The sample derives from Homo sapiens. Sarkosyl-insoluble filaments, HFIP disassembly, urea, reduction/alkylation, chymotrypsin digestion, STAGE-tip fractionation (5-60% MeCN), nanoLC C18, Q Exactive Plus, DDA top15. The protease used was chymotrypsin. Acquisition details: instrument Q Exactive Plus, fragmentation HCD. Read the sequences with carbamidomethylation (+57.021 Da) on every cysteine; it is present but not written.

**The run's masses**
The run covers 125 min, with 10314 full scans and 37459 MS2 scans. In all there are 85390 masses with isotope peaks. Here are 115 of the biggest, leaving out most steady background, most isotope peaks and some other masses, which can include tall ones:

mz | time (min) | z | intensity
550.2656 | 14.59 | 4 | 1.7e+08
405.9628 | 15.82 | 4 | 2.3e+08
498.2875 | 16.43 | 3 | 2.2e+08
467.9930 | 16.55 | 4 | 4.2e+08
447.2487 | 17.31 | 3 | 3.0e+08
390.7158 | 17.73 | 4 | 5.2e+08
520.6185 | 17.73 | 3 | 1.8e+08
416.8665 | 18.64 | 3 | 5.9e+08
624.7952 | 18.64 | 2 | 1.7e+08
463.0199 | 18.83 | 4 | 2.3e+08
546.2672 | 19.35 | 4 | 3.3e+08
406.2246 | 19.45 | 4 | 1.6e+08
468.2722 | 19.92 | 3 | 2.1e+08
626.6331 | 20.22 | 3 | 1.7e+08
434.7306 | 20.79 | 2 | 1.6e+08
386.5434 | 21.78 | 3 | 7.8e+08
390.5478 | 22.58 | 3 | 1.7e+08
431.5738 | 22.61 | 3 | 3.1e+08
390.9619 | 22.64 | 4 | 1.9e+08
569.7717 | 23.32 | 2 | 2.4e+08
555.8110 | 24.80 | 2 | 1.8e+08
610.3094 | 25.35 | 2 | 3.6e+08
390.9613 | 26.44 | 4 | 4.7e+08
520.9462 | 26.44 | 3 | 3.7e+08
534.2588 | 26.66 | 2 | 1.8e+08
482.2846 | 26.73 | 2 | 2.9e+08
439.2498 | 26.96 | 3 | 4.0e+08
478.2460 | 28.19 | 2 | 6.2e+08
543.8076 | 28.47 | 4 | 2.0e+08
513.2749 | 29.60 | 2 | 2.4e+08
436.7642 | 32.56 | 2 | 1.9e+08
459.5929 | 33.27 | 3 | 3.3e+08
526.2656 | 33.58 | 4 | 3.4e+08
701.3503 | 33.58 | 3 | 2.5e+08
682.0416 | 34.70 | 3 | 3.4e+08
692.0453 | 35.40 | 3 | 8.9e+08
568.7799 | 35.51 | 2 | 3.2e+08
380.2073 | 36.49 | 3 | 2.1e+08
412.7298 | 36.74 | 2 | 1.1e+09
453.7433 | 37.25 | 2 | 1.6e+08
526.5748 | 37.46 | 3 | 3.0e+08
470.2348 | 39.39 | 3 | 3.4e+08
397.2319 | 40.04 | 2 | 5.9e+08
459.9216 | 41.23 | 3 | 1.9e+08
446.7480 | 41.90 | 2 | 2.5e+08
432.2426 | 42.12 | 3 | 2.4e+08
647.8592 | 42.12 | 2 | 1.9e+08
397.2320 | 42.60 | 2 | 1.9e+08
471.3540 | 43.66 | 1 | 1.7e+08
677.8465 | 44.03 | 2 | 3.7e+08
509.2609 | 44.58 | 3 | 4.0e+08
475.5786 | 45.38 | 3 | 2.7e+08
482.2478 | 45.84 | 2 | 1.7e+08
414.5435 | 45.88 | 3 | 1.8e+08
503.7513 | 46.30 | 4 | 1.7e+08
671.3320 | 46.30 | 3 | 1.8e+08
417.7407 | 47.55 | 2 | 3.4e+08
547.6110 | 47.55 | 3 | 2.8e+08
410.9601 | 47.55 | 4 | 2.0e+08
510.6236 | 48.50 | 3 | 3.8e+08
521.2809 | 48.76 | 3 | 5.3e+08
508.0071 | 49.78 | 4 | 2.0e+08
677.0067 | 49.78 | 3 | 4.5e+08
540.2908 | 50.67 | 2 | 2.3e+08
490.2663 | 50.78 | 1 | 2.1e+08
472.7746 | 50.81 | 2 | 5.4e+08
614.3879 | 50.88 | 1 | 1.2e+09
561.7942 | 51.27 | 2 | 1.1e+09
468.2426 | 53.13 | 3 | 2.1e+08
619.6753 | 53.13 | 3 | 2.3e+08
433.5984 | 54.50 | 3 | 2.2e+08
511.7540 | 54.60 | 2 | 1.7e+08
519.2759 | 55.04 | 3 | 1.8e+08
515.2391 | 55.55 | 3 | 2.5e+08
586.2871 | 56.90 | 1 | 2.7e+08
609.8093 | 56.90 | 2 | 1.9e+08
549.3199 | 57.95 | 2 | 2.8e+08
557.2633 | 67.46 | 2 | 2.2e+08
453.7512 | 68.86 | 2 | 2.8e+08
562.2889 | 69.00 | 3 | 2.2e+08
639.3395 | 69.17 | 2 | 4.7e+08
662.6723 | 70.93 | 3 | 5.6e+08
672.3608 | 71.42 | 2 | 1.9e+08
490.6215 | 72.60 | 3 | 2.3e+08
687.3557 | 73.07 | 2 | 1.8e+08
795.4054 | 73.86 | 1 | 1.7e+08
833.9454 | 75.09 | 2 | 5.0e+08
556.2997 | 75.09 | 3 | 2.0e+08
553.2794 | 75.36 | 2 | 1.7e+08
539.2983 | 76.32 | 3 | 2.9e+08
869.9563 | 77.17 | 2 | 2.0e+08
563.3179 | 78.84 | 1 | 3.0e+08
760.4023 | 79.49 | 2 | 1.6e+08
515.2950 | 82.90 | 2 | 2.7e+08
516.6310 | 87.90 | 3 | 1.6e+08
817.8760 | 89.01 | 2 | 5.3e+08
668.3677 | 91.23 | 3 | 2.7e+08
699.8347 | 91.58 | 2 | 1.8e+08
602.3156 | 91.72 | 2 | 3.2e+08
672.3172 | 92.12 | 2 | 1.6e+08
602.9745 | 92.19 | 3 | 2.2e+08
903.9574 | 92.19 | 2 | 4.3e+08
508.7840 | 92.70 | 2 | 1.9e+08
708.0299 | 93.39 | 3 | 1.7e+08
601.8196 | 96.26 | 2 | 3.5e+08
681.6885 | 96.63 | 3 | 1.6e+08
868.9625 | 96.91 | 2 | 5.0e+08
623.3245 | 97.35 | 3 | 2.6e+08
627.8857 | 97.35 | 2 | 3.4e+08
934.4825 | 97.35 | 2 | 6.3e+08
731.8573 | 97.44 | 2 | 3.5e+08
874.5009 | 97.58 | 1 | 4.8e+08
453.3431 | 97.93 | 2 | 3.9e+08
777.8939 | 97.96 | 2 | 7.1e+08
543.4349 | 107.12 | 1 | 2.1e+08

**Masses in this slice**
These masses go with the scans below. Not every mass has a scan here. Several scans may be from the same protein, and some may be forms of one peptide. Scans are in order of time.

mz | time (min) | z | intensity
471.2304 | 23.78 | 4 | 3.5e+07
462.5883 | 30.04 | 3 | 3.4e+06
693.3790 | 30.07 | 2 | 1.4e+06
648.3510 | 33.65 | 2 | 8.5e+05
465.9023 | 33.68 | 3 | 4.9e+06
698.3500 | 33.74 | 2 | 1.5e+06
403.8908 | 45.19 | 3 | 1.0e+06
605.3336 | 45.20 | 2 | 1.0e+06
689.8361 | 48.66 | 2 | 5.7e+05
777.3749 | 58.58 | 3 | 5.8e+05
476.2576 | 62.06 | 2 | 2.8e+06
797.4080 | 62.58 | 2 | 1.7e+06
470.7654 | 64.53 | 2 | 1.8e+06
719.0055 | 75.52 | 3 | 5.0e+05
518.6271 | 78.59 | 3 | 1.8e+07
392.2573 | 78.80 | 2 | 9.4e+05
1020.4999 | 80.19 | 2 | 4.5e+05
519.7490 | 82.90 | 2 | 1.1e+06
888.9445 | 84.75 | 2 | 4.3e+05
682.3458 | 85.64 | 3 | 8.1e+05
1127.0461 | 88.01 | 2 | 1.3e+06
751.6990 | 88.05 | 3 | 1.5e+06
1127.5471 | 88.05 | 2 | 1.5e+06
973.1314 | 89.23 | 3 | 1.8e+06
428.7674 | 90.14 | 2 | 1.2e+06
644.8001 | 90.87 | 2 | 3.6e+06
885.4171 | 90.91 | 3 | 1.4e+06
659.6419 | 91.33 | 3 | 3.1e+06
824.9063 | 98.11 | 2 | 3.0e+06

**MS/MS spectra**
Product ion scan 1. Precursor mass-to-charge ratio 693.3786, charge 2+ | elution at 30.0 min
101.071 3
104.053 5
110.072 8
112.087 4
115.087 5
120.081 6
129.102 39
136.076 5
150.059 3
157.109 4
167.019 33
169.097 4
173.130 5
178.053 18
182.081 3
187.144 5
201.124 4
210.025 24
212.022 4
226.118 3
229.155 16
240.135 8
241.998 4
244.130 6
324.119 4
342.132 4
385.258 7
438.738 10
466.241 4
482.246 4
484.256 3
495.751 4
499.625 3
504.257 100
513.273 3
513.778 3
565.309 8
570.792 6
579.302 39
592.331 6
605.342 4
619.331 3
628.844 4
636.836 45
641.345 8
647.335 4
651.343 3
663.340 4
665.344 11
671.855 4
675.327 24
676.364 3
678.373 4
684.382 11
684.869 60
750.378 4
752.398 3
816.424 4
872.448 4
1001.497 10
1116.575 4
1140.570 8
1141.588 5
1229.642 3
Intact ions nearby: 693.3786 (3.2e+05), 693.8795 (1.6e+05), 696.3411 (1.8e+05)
Peak assignments:
y2 +PL: 229.155
y3 +R: 385.258
y7: 816.424
y10 +NSV: 1116.575
y11 +L: 1229.642
b8: 872.448
b9 +E: 1001.497
b10^2+ +R: 579.302
b10-NH3: 1140.570
b10-NH3^2+: 570.792
p-H2O^2+: 684.382
p-NH3^2+: 684.869
imm. Q: 101.071
imm. R-NH3: 112.087
Suggested sequence: RLNSVQSSERPL 99%
From: Fatty acid synthase (FASN, P49327)

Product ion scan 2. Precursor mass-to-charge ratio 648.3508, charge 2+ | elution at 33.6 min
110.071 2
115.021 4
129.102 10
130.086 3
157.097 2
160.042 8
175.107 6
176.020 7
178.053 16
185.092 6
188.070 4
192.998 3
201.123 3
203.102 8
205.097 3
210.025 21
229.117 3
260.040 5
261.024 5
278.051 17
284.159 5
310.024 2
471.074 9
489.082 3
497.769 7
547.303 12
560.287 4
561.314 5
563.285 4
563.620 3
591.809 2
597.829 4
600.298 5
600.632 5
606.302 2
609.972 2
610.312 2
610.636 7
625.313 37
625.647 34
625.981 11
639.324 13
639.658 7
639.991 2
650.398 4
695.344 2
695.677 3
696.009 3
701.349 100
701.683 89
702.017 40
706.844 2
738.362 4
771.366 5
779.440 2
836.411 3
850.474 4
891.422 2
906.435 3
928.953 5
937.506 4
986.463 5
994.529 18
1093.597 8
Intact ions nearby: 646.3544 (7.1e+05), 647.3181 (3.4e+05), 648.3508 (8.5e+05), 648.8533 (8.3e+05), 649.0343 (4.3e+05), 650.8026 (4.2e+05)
Peak assignments:
y5: 650.398
y6 +E: 779.440
y7 +A: 850.474
y8 +S: 937.506
y9 +G: 994.529
y9^2+: 497.769
y10 +V: 1093.597
y10^2+: 547.303
y11^2+ +T: 597.829
b2 +TT: 203.102
b2-H2O: 185.092
b3-H2O: 284.159
a2: 175.107
Suggested sequence: TTVGSAEKRAYL 90%
From: Fatty acid synthase (FASN, P49327)

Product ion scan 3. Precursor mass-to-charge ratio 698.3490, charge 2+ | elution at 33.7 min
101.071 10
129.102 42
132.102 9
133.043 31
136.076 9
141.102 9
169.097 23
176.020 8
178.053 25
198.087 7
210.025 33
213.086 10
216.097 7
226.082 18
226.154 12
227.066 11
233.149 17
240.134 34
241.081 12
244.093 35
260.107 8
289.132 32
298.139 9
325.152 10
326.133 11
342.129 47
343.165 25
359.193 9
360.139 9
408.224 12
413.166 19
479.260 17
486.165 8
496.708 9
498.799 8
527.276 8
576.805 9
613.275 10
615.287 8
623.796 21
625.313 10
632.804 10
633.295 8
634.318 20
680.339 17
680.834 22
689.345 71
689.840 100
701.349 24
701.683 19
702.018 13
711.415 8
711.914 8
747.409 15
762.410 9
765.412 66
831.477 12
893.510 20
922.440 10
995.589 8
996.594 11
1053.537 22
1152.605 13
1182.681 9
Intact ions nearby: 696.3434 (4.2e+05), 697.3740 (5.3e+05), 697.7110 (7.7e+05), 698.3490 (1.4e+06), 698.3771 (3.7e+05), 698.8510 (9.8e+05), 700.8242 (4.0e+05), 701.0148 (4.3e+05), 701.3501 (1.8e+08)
Peak assignments:
y1 +L: 132.102
y2 +T: 233.149
y7: 765.412
y8 +K: 893.510
y9 +C: 1053.537
y9^2+: 527.276
y10 +V: 1152.605
y10^2+: 576.805
y11^2+ +D: 634.318
b2 +QD: 244.093
b3 +V: 343.165
b11^2+: 632.804
y4-H2O: 359.193
y7-H2O: 747.409
y11-H2O^2+: 625.313
b2-H2O: 226.082
b2-NH3: 227.066
b3-H2O: 325.152
b3-NH3: 326.133
b4-NH3: 486.165
b5-H2O: 613.275
b11-H2O^2+: 623.796
a1: 101.071
a2: 216.097
p-H2O^2+: 689.345
p-NH3^2+: 689.840
int KP: 226.154
int VC: 260.107
int CK: 289.132
imm. C(cam): 133.043
imm. Y: 136.076
Suggested sequence: QDVCKPKYSGTL 99%
From: Fatty acid synthase (FASN, P49327)

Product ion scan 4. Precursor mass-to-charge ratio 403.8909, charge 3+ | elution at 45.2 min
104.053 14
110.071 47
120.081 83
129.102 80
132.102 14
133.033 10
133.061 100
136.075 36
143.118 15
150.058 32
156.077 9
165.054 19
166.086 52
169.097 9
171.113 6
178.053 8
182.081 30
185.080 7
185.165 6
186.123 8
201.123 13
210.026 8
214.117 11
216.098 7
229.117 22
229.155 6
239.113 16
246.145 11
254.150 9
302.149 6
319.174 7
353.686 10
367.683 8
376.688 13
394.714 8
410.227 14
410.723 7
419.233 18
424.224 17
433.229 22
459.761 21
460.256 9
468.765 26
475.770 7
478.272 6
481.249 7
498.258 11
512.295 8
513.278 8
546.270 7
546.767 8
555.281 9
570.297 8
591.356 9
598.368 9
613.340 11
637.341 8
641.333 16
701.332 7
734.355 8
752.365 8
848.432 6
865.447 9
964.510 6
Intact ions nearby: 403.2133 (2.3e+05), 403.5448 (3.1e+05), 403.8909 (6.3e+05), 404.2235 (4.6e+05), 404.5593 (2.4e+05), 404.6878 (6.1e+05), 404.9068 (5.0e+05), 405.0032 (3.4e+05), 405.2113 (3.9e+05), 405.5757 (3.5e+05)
Peak assignments:
y1 +N: 133.061
y2 +L: 246.145
b2 +HT: 239.113
b5 +GGK: 481.249
b7 +GV: 637.341
b7^2+: 319.174
b8 +D: 752.365
b8^2+: 376.688
b9 +L: 865.447
b9^2+: 433.229
b10 +V: 964.510
y2-NH3: 229.117
b8-H2O: 734.355
b8-H2O^2+: 367.683
b9-NH3: 848.432
b9-H2O^2+: 424.224
int TGG: 216.098
imm. H: 110.071
Suggested sequence: HTGGKGVDLVLN 99%
From: Fatty acid synthase (FASN, P49327)

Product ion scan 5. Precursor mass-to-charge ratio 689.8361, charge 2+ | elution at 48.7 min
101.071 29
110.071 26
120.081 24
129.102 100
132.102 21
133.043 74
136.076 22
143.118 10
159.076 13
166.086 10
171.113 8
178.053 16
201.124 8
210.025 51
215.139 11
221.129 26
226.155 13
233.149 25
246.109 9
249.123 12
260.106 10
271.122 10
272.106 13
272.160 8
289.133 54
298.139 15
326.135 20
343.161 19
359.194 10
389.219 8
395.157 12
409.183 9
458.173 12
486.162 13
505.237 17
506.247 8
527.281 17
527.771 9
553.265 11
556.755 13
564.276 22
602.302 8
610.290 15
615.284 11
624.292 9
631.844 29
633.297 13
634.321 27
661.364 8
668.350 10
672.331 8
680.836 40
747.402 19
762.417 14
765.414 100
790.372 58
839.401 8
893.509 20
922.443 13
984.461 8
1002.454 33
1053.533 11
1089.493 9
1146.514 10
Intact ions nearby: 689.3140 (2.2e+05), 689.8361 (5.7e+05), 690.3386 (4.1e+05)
Relative to scan 3, this peptide measures about 17.03 Da lighter. The peaks in common include that scan's y1, y2, y7, y8, y9, y9^2+ and y11^2+. Moved by the same mass, divided by the ion's charge: that scan's b3 to 326.135, b11^2+ to 624.292.
Peak assignments:
y1 +L: 132.102
y2 +T: 233.149
y6: 668.350
y7 +P: 765.414
y8 +K: 893.509
y9 +C: 1053.533
y9^2+: 527.281
y11^2+ +DV: 634.321
b3 +(-17.03)-QDV: 326.135
b4 +C: 486.162
b7 +KPK: 839.401
b8 +Y: 1002.454
b9 +S: 1089.493
b10 +G: 1146.514
b11^2+ +T: 624.292
y2-H2O: 215.139
y3-H2O: 272.160
y4-H2O: 359.194
y7-H2O: 747.402
b8-H2O: 984.461
b11-H2O^2+: 615.284
a3: 298.139
a4: 458.173
p-H2O^2+: 680.836
int SGT: 246.109
int PKY: 389.219
imm. Q: 101.071
imm. C(cam): 133.043
imm. Y: 136.076
Suggested sequence: (-17.03)-QDVCKPKYSGTL 99%
From: Fatty acid synthase (FASN, P49327)

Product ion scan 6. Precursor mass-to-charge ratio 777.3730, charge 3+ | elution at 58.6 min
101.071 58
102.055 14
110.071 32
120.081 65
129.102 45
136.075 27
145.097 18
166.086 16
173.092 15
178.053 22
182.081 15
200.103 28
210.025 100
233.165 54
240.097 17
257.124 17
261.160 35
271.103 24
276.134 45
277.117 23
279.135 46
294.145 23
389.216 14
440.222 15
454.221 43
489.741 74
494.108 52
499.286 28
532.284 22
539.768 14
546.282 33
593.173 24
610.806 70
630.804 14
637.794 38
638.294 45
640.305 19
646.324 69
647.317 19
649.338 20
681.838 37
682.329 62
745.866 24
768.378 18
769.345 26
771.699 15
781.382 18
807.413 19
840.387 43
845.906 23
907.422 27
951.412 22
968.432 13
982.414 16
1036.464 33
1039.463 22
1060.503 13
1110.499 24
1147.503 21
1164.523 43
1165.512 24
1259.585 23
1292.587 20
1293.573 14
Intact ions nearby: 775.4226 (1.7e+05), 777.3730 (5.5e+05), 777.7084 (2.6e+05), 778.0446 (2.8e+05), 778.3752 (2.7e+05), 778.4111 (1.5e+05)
Peak assignments:
y2 +HD: 271.103
y5 +LQQ: 640.305
y6 +E: 769.345
y7 +A: 840.387
y8 +Q: 968.432
y9 +A: 1039.463
y10 +A: 1110.499
b2 +TA: 173.092
b6: 682.329
b8 +PQ: 907.422
b8^2+: 454.221
b9^2+ +A: 489.741
b10^2+ +L: 546.282
b11^2+ +E: 610.806
b12^2+ +A: 646.324
b13^2+ +A: 681.838
b14^2+ +Q: 745.866
b15^2+ +A: 781.382
b16^2+ +E: 845.906
y8-NH3: 951.412
a2: 145.097
p-NH3^3+: 771.699
imm. Q: 101.071
imm. E: 102.055
imm. H: 110.071
Suggested sequence: TATDRHPQALEAAQAELQQHD 99%
From: Fatty acid synthase (FASN, P49327)

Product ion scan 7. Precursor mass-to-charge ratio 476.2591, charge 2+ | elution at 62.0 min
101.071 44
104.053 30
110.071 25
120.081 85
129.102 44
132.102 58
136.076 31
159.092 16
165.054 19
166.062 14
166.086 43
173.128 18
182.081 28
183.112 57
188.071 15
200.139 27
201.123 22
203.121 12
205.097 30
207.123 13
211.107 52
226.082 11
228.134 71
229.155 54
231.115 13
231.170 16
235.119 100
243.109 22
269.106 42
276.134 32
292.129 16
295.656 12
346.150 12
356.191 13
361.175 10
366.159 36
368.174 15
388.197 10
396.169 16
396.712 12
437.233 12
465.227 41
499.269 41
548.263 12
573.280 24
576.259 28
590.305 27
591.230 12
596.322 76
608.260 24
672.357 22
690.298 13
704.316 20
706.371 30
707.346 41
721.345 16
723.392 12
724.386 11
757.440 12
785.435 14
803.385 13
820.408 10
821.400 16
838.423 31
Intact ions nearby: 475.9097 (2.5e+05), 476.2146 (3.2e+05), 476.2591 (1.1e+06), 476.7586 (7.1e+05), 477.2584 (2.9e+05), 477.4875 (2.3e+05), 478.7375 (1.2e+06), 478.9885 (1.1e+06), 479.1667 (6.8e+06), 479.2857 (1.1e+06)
Peak assignments:
y1 +L: 132.102
y2 +V: 231.170
y4 +HM: 499.269
y5 +P: 596.322
y6 +Q: 724.386
y7 +N: 838.423
b2 +LN: 228.134
b3 +Q: 356.191
b5 +PH: 590.305
b5^2+: 295.656
b6 +M: 721.345
b6^2+: 361.175
b7 +V: 820.408
y7-NH3: 821.400
b2-NH3: 211.107
b5-NH3: 573.280
b6-NH3: 704.316
b7-NH3: 803.385
a2: 200.139
int PHM: 366.159
int HMV: 368.174
int PHMV: 465.227
imm. Q: 101.071
imm. M: 104.053
imm. H: 110.071
Suggested sequence: LNQPHMVL 99%
From: Fatty acid synthase (FASN, P49327)

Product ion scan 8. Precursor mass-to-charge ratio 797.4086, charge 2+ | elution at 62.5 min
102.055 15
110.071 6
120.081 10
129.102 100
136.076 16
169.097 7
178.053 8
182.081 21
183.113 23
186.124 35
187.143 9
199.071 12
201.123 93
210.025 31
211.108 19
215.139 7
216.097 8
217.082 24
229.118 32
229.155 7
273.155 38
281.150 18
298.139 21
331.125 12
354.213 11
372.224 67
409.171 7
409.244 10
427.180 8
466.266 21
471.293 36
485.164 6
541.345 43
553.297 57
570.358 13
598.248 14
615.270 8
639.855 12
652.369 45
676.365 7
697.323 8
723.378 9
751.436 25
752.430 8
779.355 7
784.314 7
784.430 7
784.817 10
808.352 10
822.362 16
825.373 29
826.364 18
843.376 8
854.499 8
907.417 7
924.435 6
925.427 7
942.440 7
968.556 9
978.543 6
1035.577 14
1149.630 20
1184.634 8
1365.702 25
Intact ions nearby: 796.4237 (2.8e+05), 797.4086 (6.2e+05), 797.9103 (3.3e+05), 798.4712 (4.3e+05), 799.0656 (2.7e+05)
Peak assignments:
y1 +Y: 182.081
y2 +V: 281.150
y3 +K: 409.244
y4 +G: 466.266
y5 +S: 553.297
y6 +V: 652.369
y7 +V: 751.436
y10 +GNL: 1035.577
y11 +N: 1149.630
y13 +SE: 1365.702
b2 +EV: 229.118
b8: 843.376
b2-H2O: 211.108
b3-H2O: 298.139
b4-H2O: 427.180
b6-H2O: 598.248
b8-H2O: 825.373
b8-NH3: 826.364
b9-H2O: 924.435
b9-NH3: 925.427
a1: 102.055
a2: 201.123
int GK: 186.124
int SE-H2O: 199.071
int SE: 217.082
int SGK: 273.155
int SEN: 331.125
int VSGK: 372.224
imm. Y: 136.076
Suggested sequence: EVSENGNLVVSGKVY 99%
From: Fatty acid synthase (FASN, P49327)

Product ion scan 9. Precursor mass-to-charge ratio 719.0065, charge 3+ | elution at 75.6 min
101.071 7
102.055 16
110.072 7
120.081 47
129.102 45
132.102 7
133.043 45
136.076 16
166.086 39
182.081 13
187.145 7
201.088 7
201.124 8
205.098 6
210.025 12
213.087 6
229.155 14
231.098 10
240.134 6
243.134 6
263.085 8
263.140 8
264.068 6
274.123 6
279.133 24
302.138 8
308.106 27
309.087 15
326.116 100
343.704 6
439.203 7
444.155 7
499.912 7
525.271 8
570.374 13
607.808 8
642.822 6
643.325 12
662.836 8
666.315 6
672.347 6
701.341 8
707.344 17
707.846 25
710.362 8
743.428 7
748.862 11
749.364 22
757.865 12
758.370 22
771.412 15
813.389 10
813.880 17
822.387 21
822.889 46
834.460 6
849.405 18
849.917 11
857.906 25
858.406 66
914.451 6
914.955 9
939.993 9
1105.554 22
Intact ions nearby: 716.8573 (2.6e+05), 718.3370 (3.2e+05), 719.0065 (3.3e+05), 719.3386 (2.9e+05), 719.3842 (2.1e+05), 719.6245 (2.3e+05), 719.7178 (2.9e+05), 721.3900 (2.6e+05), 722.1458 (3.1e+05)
Peak assignments:
y1 +F: 166.086
y2 +C: 326.116
y3 +I: 439.203
b5: 570.374
b12^2+: 642.822
b13^2+ +E: 707.344
b14^2+ +T: 757.865
b15^2+ +E: 822.387
b16^2+ +A: 857.906
b17^2+ +I: 914.451
y2-H2O: 308.106
b14-H2O^2+: 748.862
b14-NH3^2+: 749.364
b15-H2O^2+: 813.389
b15-NH3^2+: 813.880
int PGCE: 444.155
imm. E: 102.055
imm. F: 120.081
imm. C(cam): 133.043
b12^2+ M+1: 643.325
b13^2+ M+1: 707.846
b14^2+ M+1: 758.370
b15^2+ M+1: 822.889
b16^2+ M+1: 858.406
b17^2+ M+1: 914.955
Suggested sequence: RAKLTPGCEAEAETEAICF via the M+2 peak 90%
From: Fatty acid synthase (FASN, P49327)

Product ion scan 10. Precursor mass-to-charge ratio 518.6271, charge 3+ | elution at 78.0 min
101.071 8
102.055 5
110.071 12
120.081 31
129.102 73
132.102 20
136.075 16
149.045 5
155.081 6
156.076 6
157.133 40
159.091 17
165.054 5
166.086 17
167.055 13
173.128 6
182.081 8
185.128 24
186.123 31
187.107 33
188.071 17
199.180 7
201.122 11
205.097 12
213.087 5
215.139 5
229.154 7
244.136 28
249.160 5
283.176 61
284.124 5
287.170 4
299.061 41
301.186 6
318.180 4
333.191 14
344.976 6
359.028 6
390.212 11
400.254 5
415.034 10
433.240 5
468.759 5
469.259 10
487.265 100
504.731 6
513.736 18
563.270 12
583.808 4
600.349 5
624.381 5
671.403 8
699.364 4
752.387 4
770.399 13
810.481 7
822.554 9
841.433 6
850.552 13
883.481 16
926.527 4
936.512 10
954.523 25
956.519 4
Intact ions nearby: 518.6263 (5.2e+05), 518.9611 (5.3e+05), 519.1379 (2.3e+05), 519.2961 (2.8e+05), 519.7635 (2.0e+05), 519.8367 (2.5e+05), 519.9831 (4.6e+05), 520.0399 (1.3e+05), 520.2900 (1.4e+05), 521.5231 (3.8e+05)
Peak assignments:
y1 +W: 205.097
y2 +K: 333.191
y3 +G: 390.212
y4 +P: 487.265
y4^2+: 244.136
y5 +I: 600.349
b2 +LA: 185.128
b7: 671.403
b9 +PD: 883.481
b10 +A: 954.523
b9-H2O^2+: 433.240
b10-H2O: 936.512
b10-H2O^2+: 468.759
a2: 157.133
a10: 926.527
int PGK: 283.176
int PDA: 284.124
int TGK: 287.170
int TGKL: 400.254
imm. W: 159.091
Suggested sequence: LATGKLSPDAIPGKW 99%
From: Fatty acid synthase (FASN, P49327)

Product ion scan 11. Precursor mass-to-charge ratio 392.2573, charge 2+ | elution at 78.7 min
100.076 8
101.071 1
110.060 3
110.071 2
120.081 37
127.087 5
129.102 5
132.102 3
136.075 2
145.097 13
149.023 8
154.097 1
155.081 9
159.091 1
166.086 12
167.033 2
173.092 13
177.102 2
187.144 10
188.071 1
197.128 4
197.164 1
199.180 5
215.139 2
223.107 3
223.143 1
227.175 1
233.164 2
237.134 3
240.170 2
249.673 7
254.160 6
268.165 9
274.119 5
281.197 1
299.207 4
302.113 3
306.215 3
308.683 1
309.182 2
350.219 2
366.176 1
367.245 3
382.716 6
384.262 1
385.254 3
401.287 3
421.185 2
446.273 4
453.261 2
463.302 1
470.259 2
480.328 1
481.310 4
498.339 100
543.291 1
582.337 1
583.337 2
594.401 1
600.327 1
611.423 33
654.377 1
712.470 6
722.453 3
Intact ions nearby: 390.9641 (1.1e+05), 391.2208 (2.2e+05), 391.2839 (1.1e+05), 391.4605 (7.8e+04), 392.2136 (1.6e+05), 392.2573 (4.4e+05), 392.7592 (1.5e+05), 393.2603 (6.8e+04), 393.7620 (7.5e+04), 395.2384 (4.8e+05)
Peak assignments:
y1 +L: 132.102
y3 +RL: 401.287
y4 +P: 498.339
y4^2+: 249.673
y5 +L: 611.423
y5^2+: 306.215
y6 +T: 712.470
b2 +AT: 173.092
y2-H2O: 227.175
y3-NH3: 384.262
y4-H2O: 480.328
y4-NH3: 481.310
y5-NH3: 594.401
b2-H2O: 155.081
b3-H2O: 268.165
a2: 145.097
int TL-CO: 187.144
int TL-H2O: 197.128
int TL: 215.139
int PR: 254.160
int LPR: 367.245
Suggested sequence: ATLPRLL 99%
From: Fatty acid synthase (FASN, P49327)

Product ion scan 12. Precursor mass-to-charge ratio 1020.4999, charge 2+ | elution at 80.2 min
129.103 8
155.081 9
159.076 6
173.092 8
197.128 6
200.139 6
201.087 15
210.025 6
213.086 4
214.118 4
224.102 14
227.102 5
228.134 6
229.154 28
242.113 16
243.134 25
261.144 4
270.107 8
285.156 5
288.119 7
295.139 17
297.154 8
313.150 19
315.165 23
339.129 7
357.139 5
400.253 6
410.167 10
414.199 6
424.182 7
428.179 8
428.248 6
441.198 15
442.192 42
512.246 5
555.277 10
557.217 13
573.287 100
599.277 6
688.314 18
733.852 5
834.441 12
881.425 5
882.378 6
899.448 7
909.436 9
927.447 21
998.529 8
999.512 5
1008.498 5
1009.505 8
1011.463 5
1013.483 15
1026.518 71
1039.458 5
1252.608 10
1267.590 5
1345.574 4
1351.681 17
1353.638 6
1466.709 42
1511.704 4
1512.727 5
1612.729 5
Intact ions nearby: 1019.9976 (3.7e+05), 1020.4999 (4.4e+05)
Peak assignments:
y2 +EL: 261.144
y6: 573.287
y7 +D: 688.314
y10 +PEV: 1013.483
b3 +LSN: 315.165
b4 +L: 428.248
b9: 927.447
b10 +V: 1026.518
b12 +PE: 1252.608
b13 +V: 1351.681
b14 +D: 1466.709
b14^2+: 733.852
y2-H2O: 243.134
y6-H2O: 555.277
b3-H2O: 297.154
b9-H2O: 909.436
b10-H2O: 1008.498
b18-NH3^2+: 881.425
a4: 400.253
a10: 998.529
int PG: 155.081
int SA: 159.076
int AE-CO: 173.092
int VP: 197.128
int NL-CO: 200.139
int AE: 201.087
int DP: 213.086
int PGS-H2O: 224.102
int PE: 227.102
int NL: 228.134
int PGS: 242.113
int DPG: 270.107
int SAE: 288.119
int PGSA: 313.150
int DPGS: 357.139
int PEVD: 441.198
int PGSAE: 442.192
b10-H2O M+1: 1009.505
Suggested sequence: LSNLSSTSHVPEVDPGSAEL via the M+1 peak 90%
From: Fatty acid synthase (FASN, P49327)

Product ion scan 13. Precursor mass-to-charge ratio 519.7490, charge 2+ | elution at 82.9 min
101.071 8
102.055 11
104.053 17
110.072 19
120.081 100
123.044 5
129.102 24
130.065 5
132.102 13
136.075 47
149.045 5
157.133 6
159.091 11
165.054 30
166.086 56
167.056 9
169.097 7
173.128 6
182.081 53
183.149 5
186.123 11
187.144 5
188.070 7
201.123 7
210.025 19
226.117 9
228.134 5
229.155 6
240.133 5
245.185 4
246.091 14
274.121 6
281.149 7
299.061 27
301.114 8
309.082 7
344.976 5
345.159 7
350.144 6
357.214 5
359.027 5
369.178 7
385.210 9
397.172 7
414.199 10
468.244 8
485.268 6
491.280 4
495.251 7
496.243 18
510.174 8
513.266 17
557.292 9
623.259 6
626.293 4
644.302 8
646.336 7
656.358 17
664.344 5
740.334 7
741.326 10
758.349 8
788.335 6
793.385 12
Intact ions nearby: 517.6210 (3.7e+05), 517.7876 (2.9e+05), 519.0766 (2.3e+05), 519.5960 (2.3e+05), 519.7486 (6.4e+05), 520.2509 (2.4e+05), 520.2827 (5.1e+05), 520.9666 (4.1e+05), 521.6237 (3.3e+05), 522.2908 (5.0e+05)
Peak assignments:
y1 +Y: 182.081
y2 +V: 281.149
b3 +QGD: 301.114
b4 +L: 414.199
b5 +V: 513.266
b6 +M: 644.302
b7 +N: 758.349
b4-NH3: 397.172
b5-H2O: 495.251
b5-NH3: 496.243
b6-H2O: 626.293
b7-H2O: 740.334
b7-NH3: 741.326
a1: 101.071
a5: 485.268
int VMN: 345.159
int GDLV: 385.210
imm. M: 104.053
imm. Y: 136.075
Suggested sequence: QGDLVMNVY 98%
From: Fatty acid synthase (FASN, P49327)

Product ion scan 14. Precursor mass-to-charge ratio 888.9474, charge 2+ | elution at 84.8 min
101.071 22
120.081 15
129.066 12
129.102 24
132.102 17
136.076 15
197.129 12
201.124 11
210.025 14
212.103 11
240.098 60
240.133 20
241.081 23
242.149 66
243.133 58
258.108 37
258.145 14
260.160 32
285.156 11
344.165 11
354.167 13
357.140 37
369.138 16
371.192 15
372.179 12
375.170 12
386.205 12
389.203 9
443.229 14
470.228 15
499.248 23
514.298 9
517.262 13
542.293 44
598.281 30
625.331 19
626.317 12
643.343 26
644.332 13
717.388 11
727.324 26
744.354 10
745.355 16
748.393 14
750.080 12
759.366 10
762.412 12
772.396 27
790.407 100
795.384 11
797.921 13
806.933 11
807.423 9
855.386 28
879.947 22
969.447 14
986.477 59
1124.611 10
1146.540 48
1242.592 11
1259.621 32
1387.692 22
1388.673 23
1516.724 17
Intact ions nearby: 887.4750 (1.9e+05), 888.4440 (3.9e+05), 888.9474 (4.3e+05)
Peak assignments:
y1 +L: 132.102
y2 +Q: 260.160
y3 +E: 389.203
y4 +Q: 517.262
y9: 986.477
b2 +KE: 258.145
b3 +Q: 386.205
b4 +G: 443.229
b5 +V: 542.293
b6 +T: 643.343
b7 +F: 790.407
b11: 1146.540
b12 +I: 1259.621
b13 +Q: 1387.692
b14 +E: 1516.724
y2-H2O: 242.149
y2-NH3: 243.133
y3-H2O: 371.192
y3-NH3: 372.179
y4-H2O: 499.248
y9-NH3: 969.447
b2-H2O: 240.133
b6-H2O: 625.331
b6-NH3: 626.317
b7-H2O: 772.396
b12-NH3: 1242.592
a5: 514.298
a7: 762.412
int VT: 201.124
int EQ-H2O: 240.098
int EQ: 258.108
int QGV: 285.156
int PSGD: 357.140
int PSGDIQ: 598.281
imm. Q: 101.071
imm. F: 120.081
Suggested sequence: KEQGVTFPSGDIQEQL via the M+1 peak 99%
From: Fatty acid synthase (FASN, P49327)

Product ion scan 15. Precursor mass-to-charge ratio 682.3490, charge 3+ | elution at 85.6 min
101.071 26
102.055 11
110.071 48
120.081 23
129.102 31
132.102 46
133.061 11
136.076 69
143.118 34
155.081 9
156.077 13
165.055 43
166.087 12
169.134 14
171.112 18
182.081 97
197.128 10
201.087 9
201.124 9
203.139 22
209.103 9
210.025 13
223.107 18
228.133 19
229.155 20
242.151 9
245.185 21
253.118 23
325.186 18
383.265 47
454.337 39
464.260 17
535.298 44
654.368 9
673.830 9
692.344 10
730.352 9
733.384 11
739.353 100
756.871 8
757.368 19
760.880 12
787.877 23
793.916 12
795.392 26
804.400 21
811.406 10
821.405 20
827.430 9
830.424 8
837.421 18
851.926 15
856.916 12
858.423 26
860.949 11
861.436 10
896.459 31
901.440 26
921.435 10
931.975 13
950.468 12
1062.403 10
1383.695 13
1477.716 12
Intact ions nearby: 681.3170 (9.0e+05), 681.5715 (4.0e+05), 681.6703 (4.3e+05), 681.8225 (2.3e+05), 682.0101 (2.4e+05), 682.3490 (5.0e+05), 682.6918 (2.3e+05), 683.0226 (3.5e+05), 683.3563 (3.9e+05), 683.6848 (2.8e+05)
Peak assignments:
y1 +Y: 182.081
y2 +A: 253.118
y8: 861.436
b2 +GL: 171.112
b8: 858.423
b13: 1383.695
b13^2+: 692.344
b14^2+ +H: 760.880
b15^2+ +S: 804.400
b16^2+ +L: 860.949
b17^2+ +A: 896.459
b18^2+ +A: 931.975
b15-H2O^2+: 795.392
b16-H2O^2+: 851.926
a2: 143.118
a8: 830.424
imm. Q: 101.071
imm. H: 110.071
imm. Y: 136.076
Suggested sequence: GLQCTRAAPLDSIHSLAAY via the M+1 peak 99%
From: Fatty acid synthase (FASN, P49327)

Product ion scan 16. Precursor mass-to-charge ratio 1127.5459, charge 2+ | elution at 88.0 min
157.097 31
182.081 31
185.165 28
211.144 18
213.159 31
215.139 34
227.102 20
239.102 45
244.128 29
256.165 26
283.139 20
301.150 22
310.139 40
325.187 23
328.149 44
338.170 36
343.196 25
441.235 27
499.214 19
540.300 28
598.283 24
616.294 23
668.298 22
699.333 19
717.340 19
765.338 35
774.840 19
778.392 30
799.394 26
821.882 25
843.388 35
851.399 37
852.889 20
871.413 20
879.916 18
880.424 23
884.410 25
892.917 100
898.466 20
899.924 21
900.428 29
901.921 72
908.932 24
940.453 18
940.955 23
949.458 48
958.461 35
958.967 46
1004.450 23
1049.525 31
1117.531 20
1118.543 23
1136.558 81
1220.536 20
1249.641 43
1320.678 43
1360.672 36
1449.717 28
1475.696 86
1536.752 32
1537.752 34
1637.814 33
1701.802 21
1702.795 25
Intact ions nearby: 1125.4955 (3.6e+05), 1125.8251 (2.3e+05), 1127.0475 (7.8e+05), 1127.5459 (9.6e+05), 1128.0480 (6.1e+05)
Peak assignments:
y1 +Y: 182.081
y2 +G: 239.102
y3 +V: 338.170
y7: 778.392
y9 +RD: 1049.525
y10 +S: 1136.558
y11 +L: 1249.641
y12 +A: 1320.678
y13 +E: 1449.717
y14 +S: 1536.752
b2 +VG: 157.097
b3 +V: 256.165
b4 +S: 343.196
b7 +GSE: 616.294
b8 +T: 717.340
b11 +SEA: 1004.450
b12 +L: 1117.531
b14 +SR: 1360.672
b15 +D: 1475.696
b17 +PE: 1701.802
b17^2+: 851.399
b18^2+ +T: 901.921
b19^2+ +L: 958.461
b4-H2O: 325.187
b7-H2O: 598.283
b8-H2O: 699.333
b18-H2O^2+: 892.917
b19-H2O^2+: 949.458
int LV-CO: 185.165
int LV: 213.159
int TL: 215.139
int PE: 227.102
int GVS: 244.128
int GVSG: 301.150
int PET-H2O: 310.139
int PET: 328.149
int PETL: 441.235
int PETLV: 540.300
b19^2+ M+1: 958.967
b12 M+1: 1118.543
y14 M+1: 1537.752
b17 M+1: 1702.795
Suggested sequence: VGVSGSETSEALSRDPETLVGY via the M+1 peak 99%
From: Fatty acid synthase (FASN, P49327)

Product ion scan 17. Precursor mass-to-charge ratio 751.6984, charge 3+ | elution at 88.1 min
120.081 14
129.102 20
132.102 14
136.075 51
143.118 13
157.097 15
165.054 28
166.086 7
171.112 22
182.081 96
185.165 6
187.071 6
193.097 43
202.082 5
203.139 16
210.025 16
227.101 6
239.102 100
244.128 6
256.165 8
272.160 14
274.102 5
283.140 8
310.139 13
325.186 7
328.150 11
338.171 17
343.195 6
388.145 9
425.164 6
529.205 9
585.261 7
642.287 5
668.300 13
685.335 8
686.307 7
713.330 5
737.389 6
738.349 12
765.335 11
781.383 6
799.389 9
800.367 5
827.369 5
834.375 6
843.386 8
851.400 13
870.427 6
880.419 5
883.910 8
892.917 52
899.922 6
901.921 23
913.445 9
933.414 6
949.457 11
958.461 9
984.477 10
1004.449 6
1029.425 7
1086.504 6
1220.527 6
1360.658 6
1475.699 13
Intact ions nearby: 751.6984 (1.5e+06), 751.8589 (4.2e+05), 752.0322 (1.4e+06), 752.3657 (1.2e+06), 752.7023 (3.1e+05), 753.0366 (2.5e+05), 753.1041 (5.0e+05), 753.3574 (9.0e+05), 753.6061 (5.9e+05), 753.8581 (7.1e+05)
Peak assignments:
y1 +Y: 182.081
y2 +G: 239.102
y3 +V: 338.171
b2 +VG: 157.097
b3 +V: 256.165
b4 +S: 343.195
b10: 933.414
b11 +A: 1004.449
b14 +LSR: 1360.658
b15 +D: 1475.699
b15^2+: 738.349
b17^2+ +PE: 851.400
b18^2+ +T: 901.921
b19^2+ +L: 958.461
b4-H2O: 325.186
b18-H2O^2+: 892.917
b19-H2O^2+: 949.457
a2: 129.102
int PE: 227.101
int GVS: 244.128
int ALS: 272.160
int GSE: 274.102
int PET-H2O: 310.139
int PET: 328.150
imm. Y: 136.075
Suggested sequence: VGVSGSETSEALSRDPETLVGY 99%
From: Fatty acid synthase (FASN, P49327)

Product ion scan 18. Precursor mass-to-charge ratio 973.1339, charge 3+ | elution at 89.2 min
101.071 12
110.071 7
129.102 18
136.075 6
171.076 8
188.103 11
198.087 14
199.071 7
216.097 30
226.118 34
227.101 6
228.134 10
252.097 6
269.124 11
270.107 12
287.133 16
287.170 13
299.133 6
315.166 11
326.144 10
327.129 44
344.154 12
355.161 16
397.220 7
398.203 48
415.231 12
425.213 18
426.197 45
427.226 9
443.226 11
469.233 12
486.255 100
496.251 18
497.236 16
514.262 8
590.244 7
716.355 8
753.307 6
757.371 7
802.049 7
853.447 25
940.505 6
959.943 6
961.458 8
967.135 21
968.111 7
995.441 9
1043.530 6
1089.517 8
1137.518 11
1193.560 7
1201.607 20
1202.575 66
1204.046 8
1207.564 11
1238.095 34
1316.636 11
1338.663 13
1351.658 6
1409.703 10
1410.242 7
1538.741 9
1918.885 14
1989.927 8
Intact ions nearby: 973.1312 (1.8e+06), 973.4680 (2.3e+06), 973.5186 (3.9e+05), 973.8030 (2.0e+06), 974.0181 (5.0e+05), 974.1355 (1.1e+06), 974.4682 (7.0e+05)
Peak assignments:
y4: 486.255
y7 +VGD: 757.371
y10 +GTK: 1043.530
y12 +GT: 1201.607
y13 +H: 1338.663
y14 +A: 1409.703
y15 +E: 1538.741
y20^2+: 1089.517
y22^2+ +PE: 1202.575
y23^2+ +A: 1238.095
y26^2+ +AGV: 1351.658
b2 +QS: 216.097
b3 +A: 287.133
b4 +G: 344.154
b5 +V: 443.226
b6 +A: 514.262
y4-NH3: 469.233
y22-H2O^2+: 1193.560
b2-H2O: 198.087
b2-NH3: 199.071
b3-H2O: 269.124
b3-NH3: 270.107
b4-H2O: 326.144
b4-NH3: 327.129
b5-H2O: 425.213
b5-NH3: 426.197
b6-H2O: 496.251
b6-NH3: 497.236
b24-H2O^2+: 1207.564
a1: 101.071
a2: 188.103
a5: 415.231
p-H2O^3+: 967.135
int PQ: 226.118
int PE: 227.101
int AGV: 228.134
int GTK: 287.170
int SAGV: 315.166
int PQE: 355.161
int PESFE: 590.244
int PESFEY: 753.307
imm. H: 110.071
imm. Y: 136.075
Suggested sequence: QSAGVAPESFEYIEAHGTGTKVGDPQEL 90%
From: Fatty acid synthase (FASN, P49327)

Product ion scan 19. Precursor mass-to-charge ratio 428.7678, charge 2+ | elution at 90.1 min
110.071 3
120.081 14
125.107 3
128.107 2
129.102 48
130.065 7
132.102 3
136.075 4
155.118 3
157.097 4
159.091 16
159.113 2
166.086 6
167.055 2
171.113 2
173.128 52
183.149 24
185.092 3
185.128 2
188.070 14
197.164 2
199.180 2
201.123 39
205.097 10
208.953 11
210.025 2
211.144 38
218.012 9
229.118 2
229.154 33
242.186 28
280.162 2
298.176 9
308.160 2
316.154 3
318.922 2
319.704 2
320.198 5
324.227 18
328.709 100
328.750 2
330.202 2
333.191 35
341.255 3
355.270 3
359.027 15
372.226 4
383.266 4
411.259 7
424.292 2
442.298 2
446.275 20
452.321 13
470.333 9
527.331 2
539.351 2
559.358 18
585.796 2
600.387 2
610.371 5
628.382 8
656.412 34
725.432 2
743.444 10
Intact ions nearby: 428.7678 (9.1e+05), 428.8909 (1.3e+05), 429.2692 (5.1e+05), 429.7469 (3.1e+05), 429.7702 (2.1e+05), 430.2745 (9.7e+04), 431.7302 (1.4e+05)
Peak assignments:
y1 +W: 205.097
y2 +K: 333.191
y3 +I: 446.275
y4 +L: 559.358
y5 +P: 656.412
y5^2+: 328.709
y6 +S: 743.444
y6^2+: 372.226
b2 +IS: 201.123
b3 +P: 298.176
b4 +L: 411.259
y5-NH3^2+: 320.198
y6-H2O: 725.432
b3-H2O: 280.162
a2: 173.128
a4: 383.266
int SP-CO: 157.097
int PL-CO: 183.149
int SP: 185.092
int PL: 211.144
int IK: 242.186
int PLI: 324.227
int LIK: 355.270
int PLIK: 452.321
imm. W: 159.091
Suggested sequence: ISPLIKW 99%
From: Fatty acid synthase (FASN, P49327)

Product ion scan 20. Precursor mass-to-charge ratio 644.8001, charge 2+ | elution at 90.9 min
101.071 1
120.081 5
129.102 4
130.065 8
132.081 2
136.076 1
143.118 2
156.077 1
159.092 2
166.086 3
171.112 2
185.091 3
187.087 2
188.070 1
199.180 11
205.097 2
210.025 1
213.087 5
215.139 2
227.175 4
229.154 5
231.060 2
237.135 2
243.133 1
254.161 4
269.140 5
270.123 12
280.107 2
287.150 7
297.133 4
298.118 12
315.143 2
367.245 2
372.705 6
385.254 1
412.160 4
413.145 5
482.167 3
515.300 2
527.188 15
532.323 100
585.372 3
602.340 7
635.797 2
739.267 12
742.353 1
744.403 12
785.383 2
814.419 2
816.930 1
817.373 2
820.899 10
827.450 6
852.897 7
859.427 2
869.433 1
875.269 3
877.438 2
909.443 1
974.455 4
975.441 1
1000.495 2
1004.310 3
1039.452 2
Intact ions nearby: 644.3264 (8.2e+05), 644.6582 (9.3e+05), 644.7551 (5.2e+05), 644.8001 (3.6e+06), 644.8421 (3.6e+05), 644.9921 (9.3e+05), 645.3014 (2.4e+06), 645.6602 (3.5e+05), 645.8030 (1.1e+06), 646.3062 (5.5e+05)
Peak assignments:
y1 +F: 166.086
y4 +PRL: 532.323
y6 +PD: 744.403
y6^2+: 372.705
y7 +D: 859.427
y8 +D: 974.455
b2 +QW: 315.143
y4-NH3: 515.300
b2-H2O: 297.133
b2-NH3: 298.118
b3-H2O: 412.160
b3-NH3: 413.145
b4-H2O: 527.188
b6-H2O: 739.267
a1: 101.071
a2: 287.150
p-H2O^2+: 635.797
int DP-CO: 185.091
int DP: 213.087
int DD: 231.060
int PR: 254.161
int PRL: 367.245
imm. F: 120.081
imm. W: 159.092
Suggested sequence: QWDDPDPRLF 99%
From: Fatty acid synthase (FASN, P49327)

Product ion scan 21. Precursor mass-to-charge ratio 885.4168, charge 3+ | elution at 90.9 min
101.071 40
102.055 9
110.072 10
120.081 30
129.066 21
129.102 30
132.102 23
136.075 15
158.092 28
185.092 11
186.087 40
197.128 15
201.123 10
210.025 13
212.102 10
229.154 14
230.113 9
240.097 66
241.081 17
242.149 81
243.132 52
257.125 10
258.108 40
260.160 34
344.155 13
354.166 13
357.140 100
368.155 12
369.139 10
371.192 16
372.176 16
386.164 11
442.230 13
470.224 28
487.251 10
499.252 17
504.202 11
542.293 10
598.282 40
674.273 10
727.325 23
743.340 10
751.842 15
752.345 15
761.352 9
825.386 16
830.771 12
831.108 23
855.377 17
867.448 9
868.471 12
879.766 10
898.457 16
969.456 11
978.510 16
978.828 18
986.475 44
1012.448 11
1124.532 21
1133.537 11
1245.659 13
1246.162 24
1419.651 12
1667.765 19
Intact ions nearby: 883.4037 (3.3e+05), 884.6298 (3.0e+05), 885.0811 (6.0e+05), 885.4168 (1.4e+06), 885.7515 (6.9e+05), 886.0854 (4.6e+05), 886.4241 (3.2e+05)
Peak assignments:
y1 +L: 132.102
y2 +Q: 260.160
y9: 986.475
y10 +F: 1133.537
b2 +NA: 186.087
b4 +GT: 344.155
b7 +NTD: 674.273
b14: 1419.651
b16 +TF: 1667.765
b20^2+: 1012.448
y2-H2O: 242.149
y2-NH3: 243.132
y3-H2O: 371.192
y3-NH3: 372.176
y4-H2O: 499.252
y9-NH3: 969.456
b15-H2O^2+: 751.842
b15-NH3^2+: 752.345
b16-H2O^2+: 825.386
a2: 158.092
int AGT-H2O: 212.102
int AGT: 230.113
int PSGD: 357.140
int QEQ-H2O: 368.155
int QEQ: 386.164
int PSGDI: 470.224
int PSGDIQ: 598.282
imm. Q: 101.071
imm. E: 102.055
imm. F: 120.081
Suggested sequence: NAGTNTDGFKEQGVTFPSGDIQEQL via the M+1 peak 90%
From: Fatty acid synthase (FASN, P49327)

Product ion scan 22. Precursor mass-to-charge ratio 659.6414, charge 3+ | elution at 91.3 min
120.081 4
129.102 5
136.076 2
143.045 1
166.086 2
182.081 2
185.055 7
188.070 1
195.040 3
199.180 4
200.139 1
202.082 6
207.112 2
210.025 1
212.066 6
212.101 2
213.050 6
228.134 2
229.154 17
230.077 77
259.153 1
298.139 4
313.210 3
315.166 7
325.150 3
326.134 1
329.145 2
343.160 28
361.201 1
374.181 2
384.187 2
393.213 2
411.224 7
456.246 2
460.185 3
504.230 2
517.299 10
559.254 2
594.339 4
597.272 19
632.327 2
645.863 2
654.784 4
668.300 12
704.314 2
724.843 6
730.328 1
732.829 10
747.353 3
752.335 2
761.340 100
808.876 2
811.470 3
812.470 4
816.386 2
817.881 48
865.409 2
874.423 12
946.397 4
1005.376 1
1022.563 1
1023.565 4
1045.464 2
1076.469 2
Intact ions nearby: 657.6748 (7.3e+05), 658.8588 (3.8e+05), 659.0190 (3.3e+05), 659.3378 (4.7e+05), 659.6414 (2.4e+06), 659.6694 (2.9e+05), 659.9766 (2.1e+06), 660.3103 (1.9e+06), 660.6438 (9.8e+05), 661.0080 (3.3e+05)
Peak assignments:
y2 +RW: 361.201
y3 +R: 517.299
y3^2+: 259.153
y4 +D: 632.327
y5 +D: 747.353
y5^2+: 374.181
y9^2+: 597.272
y10^2+ +D: 654.784
y11^2+ +V: 704.314
y12^2+ +G: 732.829
y13^2+ +G: 761.340
y14^2+ +I: 817.881
y15^2+ +L: 874.423
b2 +DN: 230.077
b3 +L: 343.160
b4 +I: 456.246
y5-NH3: 730.328
y7-NH3: 946.397
y8-NH3: 1045.464
y13-H2O^2+: 752.335
b2-H2O: 212.066
b2-NH3: 213.050
b3-H2O: 325.150
b3-NH3: 326.134
a2: 202.082
a3: 315.166
int NL-CO: 200.139
int NL: 228.134
int RR: 313.210
int GGVD: 329.145
Suggested sequence: DNLIGGVDMVTDDDRRW 99%
From: Fatty acid synthase (FASN, P49327)

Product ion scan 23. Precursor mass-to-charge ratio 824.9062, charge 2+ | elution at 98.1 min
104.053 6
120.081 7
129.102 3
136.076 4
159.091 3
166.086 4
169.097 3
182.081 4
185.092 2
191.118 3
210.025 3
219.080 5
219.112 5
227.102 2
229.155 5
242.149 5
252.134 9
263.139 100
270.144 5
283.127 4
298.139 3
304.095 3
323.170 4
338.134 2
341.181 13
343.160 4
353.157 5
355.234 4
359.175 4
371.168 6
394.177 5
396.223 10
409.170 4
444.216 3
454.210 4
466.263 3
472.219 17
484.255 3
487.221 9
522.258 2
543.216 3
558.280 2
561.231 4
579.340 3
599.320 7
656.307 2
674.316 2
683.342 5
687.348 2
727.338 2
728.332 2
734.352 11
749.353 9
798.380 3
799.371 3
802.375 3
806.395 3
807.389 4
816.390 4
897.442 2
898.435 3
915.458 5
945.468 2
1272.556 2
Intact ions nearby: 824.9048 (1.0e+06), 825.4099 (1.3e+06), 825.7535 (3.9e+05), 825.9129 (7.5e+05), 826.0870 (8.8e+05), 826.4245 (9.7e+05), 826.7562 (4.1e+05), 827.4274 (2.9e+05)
Peak assignments:
y1 +F: 166.086
y2 +P: 263.139
y3 +M: 394.177
y7: 734.352
b2 +SM: 219.080
b5 +LND: 561.231
b6 +I: 674.316
b8 +AA: 816.390
b9 +V: 915.458
b6-H2O: 656.307
b7-H2O: 727.338
b7-NH3: 728.332
b8-H2O: 798.380
b9-H2O: 897.442
b9-NH3: 898.435
int PA: 169.097
int AAV: 242.149
int PAT-H2O: 252.134
int PAT: 270.144
int PATA: 341.181
int LND: 343.160
int IAAV: 355.234
int MLN: 359.175
int PATAM: 472.219
imm. M: 104.053
imm. F: 120.081
Suggested sequence: SMLNDIAAVPATAMPF 99%
From: Fatty acid synthase (FASN, P49327)

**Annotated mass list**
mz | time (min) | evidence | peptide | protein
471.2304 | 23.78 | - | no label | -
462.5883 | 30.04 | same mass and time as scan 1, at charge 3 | RLNSVQSSERPL | FASN
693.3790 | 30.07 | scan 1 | RLNSVQSSERPL | FASN
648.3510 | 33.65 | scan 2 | TTVGSAEKRAYL | FASN
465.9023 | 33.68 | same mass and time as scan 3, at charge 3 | QDVCKPKYSGTL | FASN
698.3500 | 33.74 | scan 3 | QDVCKPKYSGTL | FASN
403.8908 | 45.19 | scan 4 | HTGGKGVDLVLN | FASN
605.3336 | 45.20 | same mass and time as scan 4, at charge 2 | HTGGKGVDLVLN | FASN
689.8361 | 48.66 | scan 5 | (-17.03)-QDVCKPKYSGTL | FASN
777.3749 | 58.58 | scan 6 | TATDRHPQALEAAQAELQQHD | FASN
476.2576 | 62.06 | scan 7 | LNQPHMVL | FASN
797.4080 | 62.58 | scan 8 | EVSENGNLVVSGKVY | FASN
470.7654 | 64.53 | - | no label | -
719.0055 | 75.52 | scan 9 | RAKLTPGCEAEAETEAICF via the M+2 peak | FASN
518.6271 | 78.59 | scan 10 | LATGKLSPDAIPGKW | FASN
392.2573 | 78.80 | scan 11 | ATLPRLL | FASN
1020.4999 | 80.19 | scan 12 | LSNLSSTSHVPEVDPGSAEL via the M+1 peak | FASN
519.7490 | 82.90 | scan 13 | QGDLVMNVY | FASN
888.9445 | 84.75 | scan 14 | KEQGVTFPSGDIQEQL via the M+1 peak | FASN
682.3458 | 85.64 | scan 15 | GLQCTRAAPLDSIHSLAAY via the M+1 peak | FASN
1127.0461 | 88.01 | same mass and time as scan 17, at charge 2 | VGVSGSETSEALSRDPETLVGY | FASN
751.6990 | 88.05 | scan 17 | VGVSGSETSEALSRDPETLVGY | FASN
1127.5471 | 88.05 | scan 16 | VGVSGSETSEALSRDPETLVGY via the M+1 peak | FASN
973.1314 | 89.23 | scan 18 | QSAGVAPESFEYIEAHGTGTKVGDPQEL | FASN
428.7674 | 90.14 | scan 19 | ISPLIKW | FASN
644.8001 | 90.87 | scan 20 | QWDDPDPRLF | FASN
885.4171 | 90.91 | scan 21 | NAGTNTDGFKEQGVTFPSGDIQEQL via the M+1 peak | FASN
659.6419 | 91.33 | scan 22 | DNLIGGVDMVTDDDRRW | FASN
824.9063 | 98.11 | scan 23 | SMLNDIAAVPATAMPF | FASN

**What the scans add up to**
- Scans 1, 2, 3, 4, 5, 6, 7, 8, 9, 10, 11, 12, 13, 14, 15, 16, 17, 18, 19, 20, 21, 22 and 23: 21 peptides of Fatty acid synthase (FASN, P49327). These scans cover residues 24-40, 109-130, 248-272, 278-305, 418-424, 452-467, 830-836, 945-969, 1271-1291, 1474-1493, 1498-1506, 1578-1592, 1697-1708, 1735-1746, 1989-2000, 2099-2106, 2233-2244, 2270-2288 and 2352-2370 of its 2511 residues.